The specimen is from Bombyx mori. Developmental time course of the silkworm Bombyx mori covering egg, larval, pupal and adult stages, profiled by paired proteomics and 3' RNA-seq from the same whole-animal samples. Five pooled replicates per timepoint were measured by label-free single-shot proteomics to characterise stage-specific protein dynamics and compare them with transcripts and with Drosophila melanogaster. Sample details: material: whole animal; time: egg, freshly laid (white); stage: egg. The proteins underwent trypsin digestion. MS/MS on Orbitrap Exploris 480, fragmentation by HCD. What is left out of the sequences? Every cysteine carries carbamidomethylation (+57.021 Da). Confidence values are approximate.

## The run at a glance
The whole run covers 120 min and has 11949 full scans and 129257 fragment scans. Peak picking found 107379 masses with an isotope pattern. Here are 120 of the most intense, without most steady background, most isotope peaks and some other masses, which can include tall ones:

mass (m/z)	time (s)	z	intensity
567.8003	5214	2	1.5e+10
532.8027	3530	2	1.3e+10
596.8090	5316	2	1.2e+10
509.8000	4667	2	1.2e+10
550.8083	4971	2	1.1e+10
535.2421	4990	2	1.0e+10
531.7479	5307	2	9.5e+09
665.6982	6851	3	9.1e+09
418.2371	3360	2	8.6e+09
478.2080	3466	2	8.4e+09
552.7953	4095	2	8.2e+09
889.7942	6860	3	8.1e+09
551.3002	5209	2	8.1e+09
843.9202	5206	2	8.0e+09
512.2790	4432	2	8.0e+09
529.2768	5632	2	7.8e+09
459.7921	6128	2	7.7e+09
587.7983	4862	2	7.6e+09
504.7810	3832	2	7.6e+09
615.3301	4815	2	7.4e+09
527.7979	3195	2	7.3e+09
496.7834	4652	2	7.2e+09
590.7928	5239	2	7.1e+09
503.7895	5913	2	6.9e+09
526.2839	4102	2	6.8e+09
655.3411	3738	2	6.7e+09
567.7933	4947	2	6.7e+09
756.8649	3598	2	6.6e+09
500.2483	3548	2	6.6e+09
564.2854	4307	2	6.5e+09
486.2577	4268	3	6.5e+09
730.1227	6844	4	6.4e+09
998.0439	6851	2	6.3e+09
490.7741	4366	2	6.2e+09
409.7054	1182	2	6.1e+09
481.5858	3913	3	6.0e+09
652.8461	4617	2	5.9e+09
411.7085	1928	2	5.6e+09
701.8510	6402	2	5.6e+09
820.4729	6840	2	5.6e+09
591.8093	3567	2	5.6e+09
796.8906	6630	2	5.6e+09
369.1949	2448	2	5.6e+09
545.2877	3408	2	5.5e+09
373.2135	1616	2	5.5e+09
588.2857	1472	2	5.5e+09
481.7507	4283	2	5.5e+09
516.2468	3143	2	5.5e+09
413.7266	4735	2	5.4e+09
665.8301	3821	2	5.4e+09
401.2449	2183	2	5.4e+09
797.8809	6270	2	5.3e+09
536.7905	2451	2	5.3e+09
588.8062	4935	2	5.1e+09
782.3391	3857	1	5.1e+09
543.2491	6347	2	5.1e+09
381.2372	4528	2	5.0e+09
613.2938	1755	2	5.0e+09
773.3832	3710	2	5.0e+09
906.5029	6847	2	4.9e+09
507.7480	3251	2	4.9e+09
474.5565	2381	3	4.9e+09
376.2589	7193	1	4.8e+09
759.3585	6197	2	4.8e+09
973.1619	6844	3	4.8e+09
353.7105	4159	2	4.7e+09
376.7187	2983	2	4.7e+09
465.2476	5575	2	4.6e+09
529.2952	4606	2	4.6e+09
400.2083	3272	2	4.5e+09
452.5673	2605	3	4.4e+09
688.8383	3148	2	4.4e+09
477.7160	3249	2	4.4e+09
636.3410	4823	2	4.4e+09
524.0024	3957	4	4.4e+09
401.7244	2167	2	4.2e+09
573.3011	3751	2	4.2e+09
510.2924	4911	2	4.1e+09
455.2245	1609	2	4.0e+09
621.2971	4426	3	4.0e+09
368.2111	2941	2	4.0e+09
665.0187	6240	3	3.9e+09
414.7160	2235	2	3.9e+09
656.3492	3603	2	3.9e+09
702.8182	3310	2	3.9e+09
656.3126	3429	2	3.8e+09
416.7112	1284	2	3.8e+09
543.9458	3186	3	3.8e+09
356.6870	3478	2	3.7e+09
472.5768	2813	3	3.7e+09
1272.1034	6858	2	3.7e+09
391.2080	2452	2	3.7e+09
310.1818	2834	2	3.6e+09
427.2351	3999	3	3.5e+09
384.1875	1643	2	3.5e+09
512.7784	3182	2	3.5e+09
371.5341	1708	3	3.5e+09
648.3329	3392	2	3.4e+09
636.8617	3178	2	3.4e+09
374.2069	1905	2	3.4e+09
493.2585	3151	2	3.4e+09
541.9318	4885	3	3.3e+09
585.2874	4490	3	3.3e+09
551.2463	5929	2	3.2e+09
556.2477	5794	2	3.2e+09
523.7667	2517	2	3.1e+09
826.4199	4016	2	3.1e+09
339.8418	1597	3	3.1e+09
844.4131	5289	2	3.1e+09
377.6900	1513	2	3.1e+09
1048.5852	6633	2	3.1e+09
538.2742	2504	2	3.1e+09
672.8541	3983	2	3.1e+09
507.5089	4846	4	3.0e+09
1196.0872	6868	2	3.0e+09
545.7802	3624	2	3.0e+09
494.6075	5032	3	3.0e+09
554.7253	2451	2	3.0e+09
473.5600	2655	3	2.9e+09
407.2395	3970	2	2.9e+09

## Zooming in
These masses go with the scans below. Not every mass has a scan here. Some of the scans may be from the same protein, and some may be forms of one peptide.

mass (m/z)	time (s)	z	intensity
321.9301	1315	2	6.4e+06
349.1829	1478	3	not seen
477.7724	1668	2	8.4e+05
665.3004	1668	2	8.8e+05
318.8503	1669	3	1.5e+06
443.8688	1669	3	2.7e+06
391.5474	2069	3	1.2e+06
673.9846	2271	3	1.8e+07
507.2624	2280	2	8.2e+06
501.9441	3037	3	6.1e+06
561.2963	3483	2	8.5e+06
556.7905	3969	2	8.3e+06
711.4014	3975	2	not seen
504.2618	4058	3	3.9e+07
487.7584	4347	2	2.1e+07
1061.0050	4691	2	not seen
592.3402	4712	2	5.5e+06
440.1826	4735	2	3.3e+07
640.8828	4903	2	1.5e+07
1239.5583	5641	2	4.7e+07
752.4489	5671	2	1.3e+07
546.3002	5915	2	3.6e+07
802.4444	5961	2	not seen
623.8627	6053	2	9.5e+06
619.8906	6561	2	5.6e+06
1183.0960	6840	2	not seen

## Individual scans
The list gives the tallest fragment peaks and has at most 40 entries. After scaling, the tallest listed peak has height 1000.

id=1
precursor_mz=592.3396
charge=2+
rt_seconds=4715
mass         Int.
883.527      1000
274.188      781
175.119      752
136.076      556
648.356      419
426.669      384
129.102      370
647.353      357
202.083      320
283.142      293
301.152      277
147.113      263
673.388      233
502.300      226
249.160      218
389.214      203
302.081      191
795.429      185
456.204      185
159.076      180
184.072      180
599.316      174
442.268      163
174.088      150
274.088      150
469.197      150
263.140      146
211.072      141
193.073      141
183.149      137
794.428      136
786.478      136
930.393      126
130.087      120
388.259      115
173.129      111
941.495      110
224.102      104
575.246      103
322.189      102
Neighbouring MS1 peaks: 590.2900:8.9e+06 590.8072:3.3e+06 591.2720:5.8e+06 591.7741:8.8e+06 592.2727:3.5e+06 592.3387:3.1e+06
Identified fragments: 147.113 = y1 +K; 388.259 = y4 +AGL; 673.388 = y7 +GEV; 786.478 = y8 +L; 883.527 = y9 +P; 442.268 = y9++; 202.083 = b2 +NS; 301.152 = b3 +V; 129.102 = y1-H2O; 130.087 = y1-NH3; 184.072 = b2-H2O; 283.142 = b3-H2O; 174.088 = a2
Putative peptide: NSVPLGEVAGLK
Posterior probability: 0.99
Source protein: Ig-like domain-containing protein (A0A8R2M3H5)

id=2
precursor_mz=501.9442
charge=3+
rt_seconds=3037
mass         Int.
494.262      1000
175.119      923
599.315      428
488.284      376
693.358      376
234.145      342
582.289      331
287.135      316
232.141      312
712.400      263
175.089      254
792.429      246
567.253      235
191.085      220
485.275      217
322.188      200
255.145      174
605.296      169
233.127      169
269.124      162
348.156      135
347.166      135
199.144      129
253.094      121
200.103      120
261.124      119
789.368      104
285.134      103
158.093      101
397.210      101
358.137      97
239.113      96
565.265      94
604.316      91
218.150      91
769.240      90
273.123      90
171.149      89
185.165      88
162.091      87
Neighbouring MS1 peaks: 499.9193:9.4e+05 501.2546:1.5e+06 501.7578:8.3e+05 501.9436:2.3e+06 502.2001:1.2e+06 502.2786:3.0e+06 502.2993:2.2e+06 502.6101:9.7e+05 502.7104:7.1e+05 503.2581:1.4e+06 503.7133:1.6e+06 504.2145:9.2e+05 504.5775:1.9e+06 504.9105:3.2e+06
Identified fragments: 234.145 = y2 +SK; 397.210 = y3 +Y; 494.262 = y4 +P; 693.358 = y6 +AQ; 792.429 = y7 +V; 599.315 = b5; 712.400 = b6 +L; 604.316 = y5-H2O; 605.296 = y5-NH3; 582.289 = b5-NH3; 348.156 = PYS internal; 358.137 = DNQ internal
Putative peptide: KIDNQLVAQPYSK
Posterior probability: 0.99
Source protein: Inositol-3-phosphate synthase (101745369, A0A8R1WFZ9)

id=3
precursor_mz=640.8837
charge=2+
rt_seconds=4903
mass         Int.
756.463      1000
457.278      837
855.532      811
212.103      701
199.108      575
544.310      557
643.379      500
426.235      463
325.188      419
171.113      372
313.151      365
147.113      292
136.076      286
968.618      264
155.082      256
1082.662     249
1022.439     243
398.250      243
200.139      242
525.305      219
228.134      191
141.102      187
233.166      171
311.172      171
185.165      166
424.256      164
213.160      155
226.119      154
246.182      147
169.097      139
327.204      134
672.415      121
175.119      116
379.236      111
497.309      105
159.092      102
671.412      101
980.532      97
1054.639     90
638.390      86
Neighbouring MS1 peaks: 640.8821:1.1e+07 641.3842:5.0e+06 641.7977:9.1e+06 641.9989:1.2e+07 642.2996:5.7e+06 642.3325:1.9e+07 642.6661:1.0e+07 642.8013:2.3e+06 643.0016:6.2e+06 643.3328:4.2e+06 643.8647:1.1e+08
Identified fragments: 147.113 = y1 +K; 246.182 = y2 +V; 457.278 = y4 +PN; 544.310 = y5 +S; 643.379 = y6 +V; 756.463 = y7 +I; 855.532 = y8 +V; 968.618 = y9 +L; 1082.662 = y10 +N; 199.108 = b2 +TP; 313.151 = b3 +N; 426.235 = b4 +L; 525.305 = b5 +V; 638.390 = b6 +I; 171.113 = a2; 497.309 = a5; 185.165 = LV-CO internal; 200.139 = NL-CO internal; 212.103 = PN internal; 213.160 = LV internal; 228.134 = NL internal; 311.172 = PNV internal; 325.188 = PNL internal; 327.204 = NLV internal; 424.256 = PNLV internal
Putative peptide: TPNLVIVSPNVK
Posterior probability: 0.99
Source protein: Inositol-3-phosphate synthase (101745369, A0A8R1WFZ9)

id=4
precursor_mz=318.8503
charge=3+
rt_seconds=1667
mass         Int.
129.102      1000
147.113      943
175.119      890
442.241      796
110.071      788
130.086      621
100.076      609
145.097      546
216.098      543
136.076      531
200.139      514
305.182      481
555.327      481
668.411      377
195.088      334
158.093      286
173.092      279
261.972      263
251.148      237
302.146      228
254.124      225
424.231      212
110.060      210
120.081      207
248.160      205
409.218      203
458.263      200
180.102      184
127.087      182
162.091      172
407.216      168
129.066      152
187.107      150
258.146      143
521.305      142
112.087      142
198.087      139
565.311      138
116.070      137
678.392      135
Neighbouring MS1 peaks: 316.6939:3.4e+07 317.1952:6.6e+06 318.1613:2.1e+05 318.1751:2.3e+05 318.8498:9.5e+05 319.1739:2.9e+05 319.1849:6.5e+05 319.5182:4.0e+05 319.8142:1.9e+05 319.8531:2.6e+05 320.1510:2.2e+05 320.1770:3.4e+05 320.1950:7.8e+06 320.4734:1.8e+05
Identified fragments: 147.113 = y1 +K; 248.160 = y2 +T; 305.182 = y3 +G; 442.241 = y4 +H; 555.327 = y5 +I; 668.411 = y6 +L; 173.092 = b2 +AT; 129.102 = y1-H2O; 130.086 = y1-NH3; 116.070 = y2-NH3++; 424.231 = y4-H2O; 145.097 = a2; 195.088 = HG internal; 198.087 = TN-H2O internal; 216.098 = TN internal; 251.148 = IH internal; 409.218 = IHGT internal; 110.071 = immonium H
Putative peptide: ATNLIHGTK
Posterior probability: 0.99
Source protein: Inositol-3-phosphate synthase (101745369, A0A8R1WFZ9)

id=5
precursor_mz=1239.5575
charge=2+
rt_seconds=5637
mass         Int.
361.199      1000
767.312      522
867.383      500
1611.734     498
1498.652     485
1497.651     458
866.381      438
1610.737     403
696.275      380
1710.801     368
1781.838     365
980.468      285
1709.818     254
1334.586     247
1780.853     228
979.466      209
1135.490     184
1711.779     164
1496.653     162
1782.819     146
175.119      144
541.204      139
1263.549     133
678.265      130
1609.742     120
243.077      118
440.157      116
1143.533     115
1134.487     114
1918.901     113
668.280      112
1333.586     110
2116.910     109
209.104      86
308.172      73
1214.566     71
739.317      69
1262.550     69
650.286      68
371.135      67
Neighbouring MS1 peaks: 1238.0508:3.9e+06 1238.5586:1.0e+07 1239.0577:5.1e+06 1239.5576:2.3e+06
Identified fragments: no ion series assigned
Putative peptide: unidentified

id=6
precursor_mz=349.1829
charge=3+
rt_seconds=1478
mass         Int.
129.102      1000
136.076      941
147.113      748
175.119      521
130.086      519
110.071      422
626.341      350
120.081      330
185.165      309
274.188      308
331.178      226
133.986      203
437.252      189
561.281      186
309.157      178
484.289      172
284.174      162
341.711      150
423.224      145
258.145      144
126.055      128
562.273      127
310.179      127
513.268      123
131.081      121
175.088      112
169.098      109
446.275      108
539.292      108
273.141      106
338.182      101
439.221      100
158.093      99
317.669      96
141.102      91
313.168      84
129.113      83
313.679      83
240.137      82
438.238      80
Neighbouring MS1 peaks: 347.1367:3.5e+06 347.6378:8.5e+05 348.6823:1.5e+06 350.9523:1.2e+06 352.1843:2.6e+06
Identified fragments: no ion series assigned
Putative peptide: unassigned

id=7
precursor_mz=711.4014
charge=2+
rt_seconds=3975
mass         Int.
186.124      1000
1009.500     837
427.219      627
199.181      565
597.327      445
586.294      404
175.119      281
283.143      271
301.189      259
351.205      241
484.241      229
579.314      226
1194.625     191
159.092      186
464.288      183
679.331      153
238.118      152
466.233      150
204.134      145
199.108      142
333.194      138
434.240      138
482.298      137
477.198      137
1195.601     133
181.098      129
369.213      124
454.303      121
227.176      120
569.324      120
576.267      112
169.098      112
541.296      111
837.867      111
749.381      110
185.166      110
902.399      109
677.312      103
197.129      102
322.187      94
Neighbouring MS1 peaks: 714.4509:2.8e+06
Identified fragments: 333.194 = y2 +WK; 434.240 = y3 +T; 749.381 = y6 +SEV; 1009.500 = y8 +PY; 1194.625 = y10 +GK; 227.176 = b2 +LI; 199.181 = a2; 477.198 = PYSE internal; 576.267 = PYSEV internal; 677.312 = PYSEVT internal; 159.092 = immonium W
Putative peptide: LIGKPYSEVTWK via the M+1 peak
Posterior probability: 0.65
Close rivals: something else, 0.35
Source protein: Ig-like domain-containing protein (A0A8R2M3H5), if the peptide is right

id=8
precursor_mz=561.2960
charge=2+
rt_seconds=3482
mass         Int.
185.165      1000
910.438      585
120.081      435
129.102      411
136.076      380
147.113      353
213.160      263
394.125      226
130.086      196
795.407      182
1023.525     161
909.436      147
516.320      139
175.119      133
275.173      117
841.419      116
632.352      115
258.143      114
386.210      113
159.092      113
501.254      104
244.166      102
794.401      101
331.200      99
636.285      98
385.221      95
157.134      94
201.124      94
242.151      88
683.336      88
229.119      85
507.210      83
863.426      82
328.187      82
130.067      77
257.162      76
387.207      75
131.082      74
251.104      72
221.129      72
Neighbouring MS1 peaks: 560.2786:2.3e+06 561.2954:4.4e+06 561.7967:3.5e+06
Identified fragments: 147.113 = y1 +K; 275.173 = y2 +Q; 516.320 = y4 +LQ; 794.401 = y6 +YD; 909.436 = y7 +D; 213.160 = b2 +VL; 328.187 = b3 +D; 129.102 = y1-H2O; 130.086 = y1-NH3; 257.162 = y2-H2O; 258.143 = y2-NH3; 385.221 = y3-H2O; 386.210 = y3-NH3; 185.165 = a2; 201.124 = LD-CO internal; 229.119 = LD internal; 242.151 = LQ internal; 394.125 = DYD internal; 507.210 = LDYD internal; 136.076 = immonium Y
Putative peptide: VLDYDLQQK
Posterior probability: 0.99
Source protein: Inositol-3-phosphate synthase (101745369, A0A8R1WFZ9)

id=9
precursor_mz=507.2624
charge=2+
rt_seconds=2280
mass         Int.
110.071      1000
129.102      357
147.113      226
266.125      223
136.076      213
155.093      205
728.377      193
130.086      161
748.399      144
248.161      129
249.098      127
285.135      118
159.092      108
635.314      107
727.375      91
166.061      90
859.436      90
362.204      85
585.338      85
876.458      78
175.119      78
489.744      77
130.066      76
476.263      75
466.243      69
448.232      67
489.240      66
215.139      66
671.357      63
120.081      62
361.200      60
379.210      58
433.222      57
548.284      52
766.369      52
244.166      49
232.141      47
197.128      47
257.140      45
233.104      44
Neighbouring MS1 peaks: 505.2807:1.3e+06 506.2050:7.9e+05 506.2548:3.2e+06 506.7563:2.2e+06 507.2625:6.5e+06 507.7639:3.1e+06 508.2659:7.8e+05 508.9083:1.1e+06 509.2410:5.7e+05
Identified fragments: 147.113 = y1 +K; 248.161 = y2 +T; 362.204 = y3 +N; 548.284 = y4 +W; 635.314 = y5 +S; 748.399 = y6 +L; 876.458 = y7 +Q; 266.125 = b2 +HQ; 379.210 = b3 +L; 466.243 = b4 +S; 766.369 = b6 +WN; 129.102 = y1-H2O; 130.086 = y1-NH3; 859.436 = y7-NH3; 249.098 = b2-NH3; 361.200 = b3-H2O; 448.232 = b4-H2O; 110.071 = immonium H; 159.092 = immonium W
Putative peptide: HQLSWNTK
Posterior probability: 0.99
Source protein: Inositol-3-phosphate synthase (101745369, A0A8R1WFZ9)

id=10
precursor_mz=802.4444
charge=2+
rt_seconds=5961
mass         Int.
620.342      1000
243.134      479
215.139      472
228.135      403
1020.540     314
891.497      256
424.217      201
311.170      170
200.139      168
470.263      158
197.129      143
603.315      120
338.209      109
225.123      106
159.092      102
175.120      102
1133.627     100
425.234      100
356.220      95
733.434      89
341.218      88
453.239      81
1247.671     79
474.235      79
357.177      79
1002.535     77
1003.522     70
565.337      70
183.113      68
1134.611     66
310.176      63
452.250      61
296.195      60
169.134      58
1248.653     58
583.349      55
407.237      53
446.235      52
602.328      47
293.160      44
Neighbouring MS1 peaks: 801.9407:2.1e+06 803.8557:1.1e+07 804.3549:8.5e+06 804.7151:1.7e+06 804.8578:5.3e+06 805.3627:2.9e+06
Identified fragments: 310.176 = y2 +YK; 424.217 = y3 +N; 620.342 = y5 +PV; 733.434 = y6 +I; 891.497 = y8 +GT; 1020.540 = y9 +E; 1133.627 = y10 +I; 1247.671 = y11 +N; 243.134 = b2 +EL; 356.220 = b3 +L; 470.263 = b4 +N; 583.349 = b5 +I; 603.315 = y5-NH3; 1002.535 = y9-H2O; 1003.522 = y9-NH3; 225.123 = b2-H2O; 338.209 = b3-H2O; 452.250 = b4-H2O; 453.239 = b4-NH3; 565.337 = b5-H2O; 215.139 = a2; 169.134 = PV-CO internal; 197.129 = PV internal; 200.139 = LN-CO internal; 228.135 = LN internal; 341.218 = LLN internal; 357.177 = NIE internal; 474.235 = PVNY internal
Putative peptide: ELLNIEGTIPVNYK via the M+1 peak
Posterior probability: 0.99
Source protein: Tumor susceptibility gene 101 protein (A0A8R1WI02)

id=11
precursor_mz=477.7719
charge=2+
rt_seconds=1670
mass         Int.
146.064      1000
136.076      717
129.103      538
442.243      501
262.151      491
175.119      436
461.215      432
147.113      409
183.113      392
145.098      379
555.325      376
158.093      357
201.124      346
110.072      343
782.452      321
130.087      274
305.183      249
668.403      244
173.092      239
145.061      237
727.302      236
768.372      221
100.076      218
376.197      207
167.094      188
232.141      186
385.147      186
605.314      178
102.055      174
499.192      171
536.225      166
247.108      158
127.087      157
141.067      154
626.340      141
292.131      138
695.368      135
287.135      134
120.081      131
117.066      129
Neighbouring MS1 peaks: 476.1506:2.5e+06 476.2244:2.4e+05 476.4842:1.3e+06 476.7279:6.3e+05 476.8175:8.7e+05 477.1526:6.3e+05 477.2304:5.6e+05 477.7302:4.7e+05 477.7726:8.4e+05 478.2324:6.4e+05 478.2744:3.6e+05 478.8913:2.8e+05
Same neutral mass as scan 4, in a different charge state and at about the same time. Shared peaks include scan 4's b2, y1, y3, y4 and y5.
Identified fragments: 147.113 = y1 +K; 305.183 = y3 +GT; 442.243 = y4 +H; 555.325 = y5 +I; 782.452 = y7 +NL; 173.092 = b2 +AT; 287.135 = b3 +N; 129.103 = y1-H2O; 130.087 = y1-NH3; 145.098 = a2; 110.072 = immonium H
Putative peptide: ATNLIHGTK
Posterior probability: 0.99
Source protein: Inositol-3-phosphate synthase (101745369, A0A8R1WFZ9)

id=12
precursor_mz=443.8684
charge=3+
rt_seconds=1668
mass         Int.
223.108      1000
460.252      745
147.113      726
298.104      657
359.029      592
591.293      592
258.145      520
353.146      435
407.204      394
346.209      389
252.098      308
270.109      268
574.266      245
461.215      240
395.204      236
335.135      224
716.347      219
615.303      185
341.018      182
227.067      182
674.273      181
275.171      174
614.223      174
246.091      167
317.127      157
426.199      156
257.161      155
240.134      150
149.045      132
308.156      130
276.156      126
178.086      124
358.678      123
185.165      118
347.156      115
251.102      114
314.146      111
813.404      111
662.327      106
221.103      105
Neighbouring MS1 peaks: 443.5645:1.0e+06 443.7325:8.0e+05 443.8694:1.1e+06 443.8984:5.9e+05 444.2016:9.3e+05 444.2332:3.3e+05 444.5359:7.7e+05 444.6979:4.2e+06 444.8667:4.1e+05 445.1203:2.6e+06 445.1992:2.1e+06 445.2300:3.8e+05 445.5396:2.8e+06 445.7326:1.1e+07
Identified fragments: 147.113 = y1 +K; 276.156 = y2 +E; 461.215 = y8++; 258.145 = y2-H2O
Putative peptide: DGVHDTSDNLEK
Posterior probability: 0.90
Source protein: Inositol-3-phosphate synthase (101745369, A0A8R1WFZ9)

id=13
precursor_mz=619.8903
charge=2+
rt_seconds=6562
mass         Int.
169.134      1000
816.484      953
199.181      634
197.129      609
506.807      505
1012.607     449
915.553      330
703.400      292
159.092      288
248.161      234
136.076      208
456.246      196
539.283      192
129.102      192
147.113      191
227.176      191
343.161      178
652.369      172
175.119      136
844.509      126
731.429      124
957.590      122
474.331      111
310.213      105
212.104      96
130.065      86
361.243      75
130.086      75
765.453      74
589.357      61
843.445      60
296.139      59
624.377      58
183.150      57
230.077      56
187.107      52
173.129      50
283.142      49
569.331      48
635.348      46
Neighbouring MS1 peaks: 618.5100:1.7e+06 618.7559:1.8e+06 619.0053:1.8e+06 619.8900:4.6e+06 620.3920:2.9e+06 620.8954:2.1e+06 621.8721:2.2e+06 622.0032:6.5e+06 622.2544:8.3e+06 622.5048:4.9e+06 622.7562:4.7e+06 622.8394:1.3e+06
Identified fragments: 147.113 = y1 +K; 248.161 = y2 +T; 361.243 = y3 +I; 474.331 = y4 +L; 589.357 = y5 +D; 703.400 = y6 +N; 816.484 = y7 +I; 915.553 = y8 +V; 1012.607 = y9 +P; 506.807 = y9++; 227.176 = b2 +LL; 765.453 = b7; 129.102 = y1-H2O; 130.086 = y1-NH3; 199.181 = a2; 169.134 = PV-CO internal; 197.129 = PV internal; 230.077 = ND internal; 310.213 = LPV internal; 343.161 = IND internal; 456.246 = INDL internal; 539.283 = PVIND internal; 652.369 = PVINDL internal
Putative peptide: LLPVINDLITK
Posterior probability: 0.99
Source protein: Peroxisomal biogenesis factor 3 (692959, Q2F5N6)

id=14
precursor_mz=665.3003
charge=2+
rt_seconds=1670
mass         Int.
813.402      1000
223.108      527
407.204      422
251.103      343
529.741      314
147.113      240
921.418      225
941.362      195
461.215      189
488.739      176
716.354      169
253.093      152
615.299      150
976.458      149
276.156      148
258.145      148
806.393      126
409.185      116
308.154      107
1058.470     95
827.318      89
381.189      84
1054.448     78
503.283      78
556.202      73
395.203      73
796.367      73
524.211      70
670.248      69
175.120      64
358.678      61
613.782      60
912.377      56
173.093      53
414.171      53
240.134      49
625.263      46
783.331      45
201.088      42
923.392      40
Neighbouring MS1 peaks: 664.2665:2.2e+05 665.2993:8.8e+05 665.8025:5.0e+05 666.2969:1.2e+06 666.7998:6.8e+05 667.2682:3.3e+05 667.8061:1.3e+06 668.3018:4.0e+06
Same neutral mass as scan 12, in a different charge state and at about the same time. The peaks in common include scan 12's y1, y2 and y8++.
Identified fragments: 147.113 = y1 +K; 276.156 = y2 +E; 503.283 = y4 +NL; 806.393 = y7 +TSD; 921.418 = y8 +D; 461.215 = y8++; 1058.470 = y9 +H; 529.741 = y9++; 409.185 = b4; 524.211 = b5 +D; 625.263 = b6 +T; 827.318 = b8 +SD; 941.362 = b9 +N; 1054.448 = b10 +L; 258.145 = y2-H2O; 381.189 = a4
Putative peptide: DGVHDTSDNLEK
Posterior probability: 0.99
Source protein: Inositol-3-phosphate synthase (101745369, A0A8R1WFZ9)

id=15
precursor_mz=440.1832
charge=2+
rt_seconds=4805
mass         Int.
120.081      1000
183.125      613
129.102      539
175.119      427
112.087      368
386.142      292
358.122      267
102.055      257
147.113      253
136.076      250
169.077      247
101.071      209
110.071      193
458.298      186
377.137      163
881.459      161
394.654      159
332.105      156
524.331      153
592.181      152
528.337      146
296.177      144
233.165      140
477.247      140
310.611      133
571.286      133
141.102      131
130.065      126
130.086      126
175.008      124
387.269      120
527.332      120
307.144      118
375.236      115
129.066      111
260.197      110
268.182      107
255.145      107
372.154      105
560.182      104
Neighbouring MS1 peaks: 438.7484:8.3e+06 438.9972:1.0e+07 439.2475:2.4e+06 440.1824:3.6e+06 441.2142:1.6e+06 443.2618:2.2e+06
Identified fragments: no ion series assigned
Putative peptide: unknown

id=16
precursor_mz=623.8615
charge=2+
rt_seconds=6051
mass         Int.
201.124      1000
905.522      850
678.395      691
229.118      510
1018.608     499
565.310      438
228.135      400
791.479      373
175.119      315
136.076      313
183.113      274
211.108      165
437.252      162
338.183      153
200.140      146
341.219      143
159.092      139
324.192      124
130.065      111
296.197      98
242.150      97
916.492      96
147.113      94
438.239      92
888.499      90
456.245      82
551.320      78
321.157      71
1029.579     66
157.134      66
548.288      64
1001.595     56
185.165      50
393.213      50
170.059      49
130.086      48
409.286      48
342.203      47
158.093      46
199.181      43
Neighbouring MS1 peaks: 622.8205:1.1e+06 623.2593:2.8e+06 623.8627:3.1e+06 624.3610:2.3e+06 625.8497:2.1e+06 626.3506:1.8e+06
Identified fragments: 175.119 = y1 +R; 338.183 = y2 +Y; 437.252 = y3 +V; 565.310 = y4 +Q; 678.395 = y5 +L; 791.479 = y6 +L; 905.522 = y7 +N; 1018.608 = y8 +I; 229.118 = b2 +EV; 342.203 = b3 +I; 456.245 = b4 +N; 158.093 = y1-NH3; 321.157 = y2-NH3; 548.288 = y4-NH3; 888.499 = y7-NH3; 211.108 = b2-H2O; 324.192 = b3-H2O; 438.239 = b4-H2O; 551.320 = b5-H2O; 201.124 = a2; 200.140 = IN-CO internal; 228.135 = IN internal; 242.150 = LQ internal; 341.219 = INL internal; 136.076 = immonium Y
Putative peptide: EVINLLQVYR
Posterior probability: 0.99
Source protein: Tumor susceptibility gene 101 protein (A0A8R1WI02)

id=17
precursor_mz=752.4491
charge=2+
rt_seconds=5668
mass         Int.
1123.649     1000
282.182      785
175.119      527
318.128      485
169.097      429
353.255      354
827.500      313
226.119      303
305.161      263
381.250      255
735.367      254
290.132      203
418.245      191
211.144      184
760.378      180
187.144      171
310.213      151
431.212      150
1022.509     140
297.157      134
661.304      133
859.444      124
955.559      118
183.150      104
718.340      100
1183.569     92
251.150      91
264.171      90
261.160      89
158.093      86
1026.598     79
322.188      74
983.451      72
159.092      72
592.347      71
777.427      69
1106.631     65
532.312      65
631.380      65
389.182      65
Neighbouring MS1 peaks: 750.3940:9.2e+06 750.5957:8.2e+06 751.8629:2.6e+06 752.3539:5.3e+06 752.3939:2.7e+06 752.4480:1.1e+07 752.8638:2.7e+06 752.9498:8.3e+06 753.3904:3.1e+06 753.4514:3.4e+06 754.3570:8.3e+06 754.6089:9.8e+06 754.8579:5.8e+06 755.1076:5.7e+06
Identified fragments: 532.312 = y5; 631.380 = y6 +V; 827.500 = y8 +PV; 955.559 = y10 +GA; 1026.598 = y11 +A; 1123.649 = y12 +P; 169.097 = b2 +AP; 282.182 = b3 +L; 381.250 = b4 +V; 1106.631 = y12-NH3; 264.171 = b3-H2O; 353.255 = a4; 226.119 = PAG internal; 297.157 = PAGA internal; 310.213 = PLV internal
Putative peptide: APLVPAGAPVVNALSK
Posterior probability: 0.99
Source protein: Inositol-3-phosphate synthase (101745369, A0A8R1WFZ9)

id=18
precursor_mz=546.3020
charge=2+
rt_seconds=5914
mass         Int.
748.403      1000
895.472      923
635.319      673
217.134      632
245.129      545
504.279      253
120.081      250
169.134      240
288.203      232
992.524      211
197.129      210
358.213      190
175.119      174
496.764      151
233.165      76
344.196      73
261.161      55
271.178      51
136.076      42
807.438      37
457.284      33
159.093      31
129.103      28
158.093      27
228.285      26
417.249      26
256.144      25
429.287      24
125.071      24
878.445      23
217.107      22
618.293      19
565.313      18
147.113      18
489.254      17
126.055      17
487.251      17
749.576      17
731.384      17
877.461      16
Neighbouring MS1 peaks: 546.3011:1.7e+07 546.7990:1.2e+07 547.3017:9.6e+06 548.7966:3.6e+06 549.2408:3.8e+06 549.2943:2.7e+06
Identified fragments: 175.119 = y1 +R; 288.203 = y2 +L; 417.249 = y3 +E; 504.279 = y4 +S; 635.319 = y5 +M; 748.403 = y6 +L; 895.472 = y7 +F; 992.524 = y8 +P; 496.764 = y8++; 197.129 = b2 +VP; 344.196 = b3 +F; 457.284 = b4 +L; 158.093 = y1-NH3; 271.178 = y2-NH3; 487.251 = y4-NH3; 618.293 = y5-NH3; 877.461 = y7-H2O; 878.445 = y7-NH3; 169.134 = a2; 429.287 = a4; 217.134 = PF-CO internal; 233.165 = FL-CO internal; 245.129 = PF internal; 261.161 = FL internal; 358.213 = PFL internal; 489.254 = PFLM internal; 120.081 = immonium F
Putative peptide: VPFLMSELR
Posterior probability: 0.99
Source protein: Inositol-3-phosphate synthase (101745369, A0A8R1WFZ9)

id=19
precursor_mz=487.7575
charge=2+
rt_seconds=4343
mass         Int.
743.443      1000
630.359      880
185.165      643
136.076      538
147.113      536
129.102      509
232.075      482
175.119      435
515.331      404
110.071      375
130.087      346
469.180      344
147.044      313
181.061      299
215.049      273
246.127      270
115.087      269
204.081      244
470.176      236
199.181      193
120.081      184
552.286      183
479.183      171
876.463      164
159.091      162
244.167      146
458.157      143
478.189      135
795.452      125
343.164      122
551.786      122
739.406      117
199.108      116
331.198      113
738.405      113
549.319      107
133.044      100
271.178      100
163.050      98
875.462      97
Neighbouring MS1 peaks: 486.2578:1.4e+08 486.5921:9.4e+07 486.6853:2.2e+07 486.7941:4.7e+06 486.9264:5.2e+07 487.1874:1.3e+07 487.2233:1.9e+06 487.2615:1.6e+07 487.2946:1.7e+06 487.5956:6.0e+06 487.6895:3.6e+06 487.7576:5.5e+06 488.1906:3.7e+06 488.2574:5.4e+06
Identified fragments: 175.119 = y1 +R; 515.331 = y4 +NLL; 630.359 = y5 +D; 743.443 = y6 +I; 232.075 = b2 +AC; 271.178 = y2-NH3; 204.081 = a2; 343.164 = IDN internal; 133.044 = immonium C(cam)
Putative peptide: ACIDNLLR
Posterior probability: 0.99
Source protein: Inositol-3-phosphate synthase (101745369, A0A8R1WFZ9)

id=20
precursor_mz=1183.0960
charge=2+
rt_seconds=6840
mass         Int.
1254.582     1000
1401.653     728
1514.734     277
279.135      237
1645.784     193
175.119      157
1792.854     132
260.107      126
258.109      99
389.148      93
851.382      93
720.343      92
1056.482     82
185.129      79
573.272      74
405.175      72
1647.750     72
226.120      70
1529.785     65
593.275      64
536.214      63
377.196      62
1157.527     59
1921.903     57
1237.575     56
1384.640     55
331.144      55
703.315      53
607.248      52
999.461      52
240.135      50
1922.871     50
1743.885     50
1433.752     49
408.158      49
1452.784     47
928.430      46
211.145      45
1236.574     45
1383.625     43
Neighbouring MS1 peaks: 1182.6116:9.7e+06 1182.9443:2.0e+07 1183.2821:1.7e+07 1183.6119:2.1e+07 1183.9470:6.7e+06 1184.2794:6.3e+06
Identified fragments: no ion series assigned
Putative peptide: no peptide assigned

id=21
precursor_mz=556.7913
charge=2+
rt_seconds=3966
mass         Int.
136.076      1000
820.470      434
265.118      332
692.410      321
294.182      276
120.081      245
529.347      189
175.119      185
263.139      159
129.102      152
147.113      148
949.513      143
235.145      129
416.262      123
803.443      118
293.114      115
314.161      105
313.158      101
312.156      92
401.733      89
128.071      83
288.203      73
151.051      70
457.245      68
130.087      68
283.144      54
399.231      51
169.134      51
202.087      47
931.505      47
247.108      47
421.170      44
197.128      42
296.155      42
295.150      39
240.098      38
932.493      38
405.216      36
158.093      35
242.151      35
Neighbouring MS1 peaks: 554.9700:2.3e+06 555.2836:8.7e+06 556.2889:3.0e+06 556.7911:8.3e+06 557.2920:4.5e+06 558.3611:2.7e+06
Identified fragments: 175.119 = y1 +R; 288.203 = y2 +I; 416.262 = y3 +Q; 529.347 = y4 +L; 692.410 = y5 +Y; 820.470 = y6 +Q; 949.513 = y7 +E; 293.114 = b2 +YE; 421.170 = b3 +Q; 158.093 = y1-NH3; 399.231 = y3-NH3; 803.443 = y6-NH3; 931.505 = y7-H2O; 932.493 = y7-NH3; 265.118 = a2; 242.151 = LQ internal; 405.216 = QYL internal; 136.076 = immonium Y
Putative peptide: YEQYLQIR
Posterior probability: 0.99
Source protein: Inositol-3-phosphate synthase (101745369, A0A8R1WFZ9)

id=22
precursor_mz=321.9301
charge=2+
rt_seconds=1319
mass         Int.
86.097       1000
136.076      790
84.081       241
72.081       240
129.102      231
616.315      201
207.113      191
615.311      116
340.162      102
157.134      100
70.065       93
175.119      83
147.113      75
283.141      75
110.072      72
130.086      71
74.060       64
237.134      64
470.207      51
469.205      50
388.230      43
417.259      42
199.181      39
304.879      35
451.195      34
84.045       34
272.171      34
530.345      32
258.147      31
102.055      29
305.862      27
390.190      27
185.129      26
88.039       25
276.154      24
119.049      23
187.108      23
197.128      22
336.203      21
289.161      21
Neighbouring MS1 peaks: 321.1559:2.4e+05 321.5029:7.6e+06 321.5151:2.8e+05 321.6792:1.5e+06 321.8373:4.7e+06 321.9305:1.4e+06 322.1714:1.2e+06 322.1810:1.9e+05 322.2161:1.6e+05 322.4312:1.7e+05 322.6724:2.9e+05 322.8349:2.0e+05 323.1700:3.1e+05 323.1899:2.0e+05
Identified fragments: no ion series assigned
Putative peptide: unidentified

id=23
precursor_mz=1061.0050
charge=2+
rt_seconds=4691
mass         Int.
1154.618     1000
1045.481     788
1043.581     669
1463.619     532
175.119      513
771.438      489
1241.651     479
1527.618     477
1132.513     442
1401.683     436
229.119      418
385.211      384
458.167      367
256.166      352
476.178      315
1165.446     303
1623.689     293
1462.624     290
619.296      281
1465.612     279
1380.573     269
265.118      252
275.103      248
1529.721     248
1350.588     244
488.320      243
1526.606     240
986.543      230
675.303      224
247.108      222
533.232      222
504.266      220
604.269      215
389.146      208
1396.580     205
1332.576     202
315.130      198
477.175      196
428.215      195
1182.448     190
Identified fragments: 175.119 = y1 +R; 488.320 = y4 +VTL; 771.438 = y7 +PAD; 1154.618 = y12; 1241.651 = y13 +S; 1401.683 = y14 +C; 315.130 = b4; 428.215 = b5 +L
Putative peptide: ADAGLYQCSPAGGTPADVTLR via the M+1 peak
Posterior probability: 0.98
Source protein: Ig-like domain-containing protein (A0A8R2M3H5)

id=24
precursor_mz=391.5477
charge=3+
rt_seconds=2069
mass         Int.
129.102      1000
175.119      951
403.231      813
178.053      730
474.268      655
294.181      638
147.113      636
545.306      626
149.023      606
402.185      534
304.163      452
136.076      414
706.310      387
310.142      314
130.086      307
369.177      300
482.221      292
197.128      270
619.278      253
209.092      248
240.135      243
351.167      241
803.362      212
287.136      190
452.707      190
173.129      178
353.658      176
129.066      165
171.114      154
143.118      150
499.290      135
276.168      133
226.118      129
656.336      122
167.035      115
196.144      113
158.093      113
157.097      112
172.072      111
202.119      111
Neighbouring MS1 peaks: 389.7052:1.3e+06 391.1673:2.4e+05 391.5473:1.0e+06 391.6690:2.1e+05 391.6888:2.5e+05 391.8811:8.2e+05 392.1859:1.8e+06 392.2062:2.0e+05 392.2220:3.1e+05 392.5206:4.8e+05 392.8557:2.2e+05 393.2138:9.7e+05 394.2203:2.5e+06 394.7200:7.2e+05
Identified fragments: 175.119 = y1 +R; 304.163 = y2 +E; 403.231 = y3 +V; 202.119 = y3++; 474.268 = y4 +A; 545.306 = y5 +A; 158.093 = y1-NH3; 287.136 = y2-NH3; 656.336 = y6-NH3; 240.135 = b2-H2O; 369.177 = b3-H2O; 499.290 = KELQ internal
Putative peptide: EKELQAAVER
Posterior probability: 0.99
Source protein: Tumor susceptibility gene 101 protein (A0A8R1WI02)
Probably mixed in: NGVTPSHFCR, charge 3, m/z 392.19; its peaks: 172.072 = b2; 482.221 = y3; 619.278 = y4; 706.310 = y5; 803.362 = y6

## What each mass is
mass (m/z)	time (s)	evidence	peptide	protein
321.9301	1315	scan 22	not assigned	-
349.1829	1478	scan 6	not assigned	-
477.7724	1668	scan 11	ATNLIHGTK	Inositol-3-phosphate synthase (A0A8R1WFZ9)
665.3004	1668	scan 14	DGVHDTSDNLEK	Inositol-3-phosphate synthase (A0A8R1WFZ9)
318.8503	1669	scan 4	ATNLIHGTK	Inositol-3-phosphate synthase (A0A8R1WFZ9)
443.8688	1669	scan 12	DGVHDTSDNLEK	Inositol-3-phosphate synthase (A0A8R1WFZ9)
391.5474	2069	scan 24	EKELQAAVER	Tumor susceptibility gene 101 protein (A0A8R1WI02)
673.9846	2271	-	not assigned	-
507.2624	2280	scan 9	HQLSWNTK	Inositol-3-phosphate synthase (A0A8R1WFZ9)
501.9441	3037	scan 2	KIDNQLVAQPYSK	Inositol-3-phosphate synthase (A0A8R1WFZ9)
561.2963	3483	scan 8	VLDYDLQQK	Inositol-3-phosphate synthase (A0A8R1WFZ9)
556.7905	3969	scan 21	YEQYLQIR	Inositol-3-phosphate synthase (A0A8R1WFZ9)
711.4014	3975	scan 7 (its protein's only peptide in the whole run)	LIGKPYSEVTWK via the M+1 peak (uncertain)	Ig-like domain-containing protein (A0A8R2M3H5), if the peptide is right (rests on one peptide)
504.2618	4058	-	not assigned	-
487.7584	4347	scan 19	ACIDNLLR	Inositol-3-phosphate synthase (A0A8R1WFZ9)
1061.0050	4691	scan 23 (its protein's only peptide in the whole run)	ADAGLYQCSPAGGTPADVTLR via the M+1 peak	Ig-like domain-containing protein (A0A8R2M3H5) (rests on one peptide)
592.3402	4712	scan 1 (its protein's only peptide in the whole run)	NSVPLGEVAGLK	Ig-like domain-containing protein (A0A8R2M3H5) (rests on one peptide)
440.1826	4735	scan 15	not assigned	-
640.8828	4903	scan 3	TPNLVIVSPNVK	Inositol-3-phosphate synthase (A0A8R1WFZ9)
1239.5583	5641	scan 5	not assigned	-
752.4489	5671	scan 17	APLVPAGAPVVNALSK	Inositol-3-phosphate synthase (A0A8R1WFZ9)
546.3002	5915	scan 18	VPFLMSELR	Inositol-3-phosphate synthase (A0A8R1WFZ9)
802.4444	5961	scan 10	ELLNIEGTIPVNYK via the M+1 peak	Tumor susceptibility gene 101 protein (A0A8R1WI02)
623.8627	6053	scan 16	EVINLLQVYR	Tumor susceptibility gene 101 protein (A0A8R1WI02)
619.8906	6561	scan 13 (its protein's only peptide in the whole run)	LLPVINDLITK	Peroxisomal biogenesis factor 3 (Q2F5N6) (rests on one peptide)
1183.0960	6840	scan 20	not assigned	-

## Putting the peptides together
- Scans 1 and 23: 2 peptides of Ig-like domain-containing protein (A0A8R2M3H5). These scans cover residues 174-185 and 306-326 of its 376 residues. Scan 7 may belong here too.
- Scans 2, 3, 4, 8, 9, 11, 12, 14, 17, 18, 19 and 21: 10 peptides of Inositol-3-phosphate synthase (101745369, A0A8R1WFZ9). These scans cover residues 4-15, 34-46, 83-90, 156-164, 192-208, 239-250, 465-480, 483-490 and 507-515 of its 538 residues.
- Scans 10, 16 and 24: 3 peptides of Tumor susceptibility gene 101 protein (A0A8R1WI02). These scans cover residues 24-33, 51-64 and 306-315 of its 398 residues.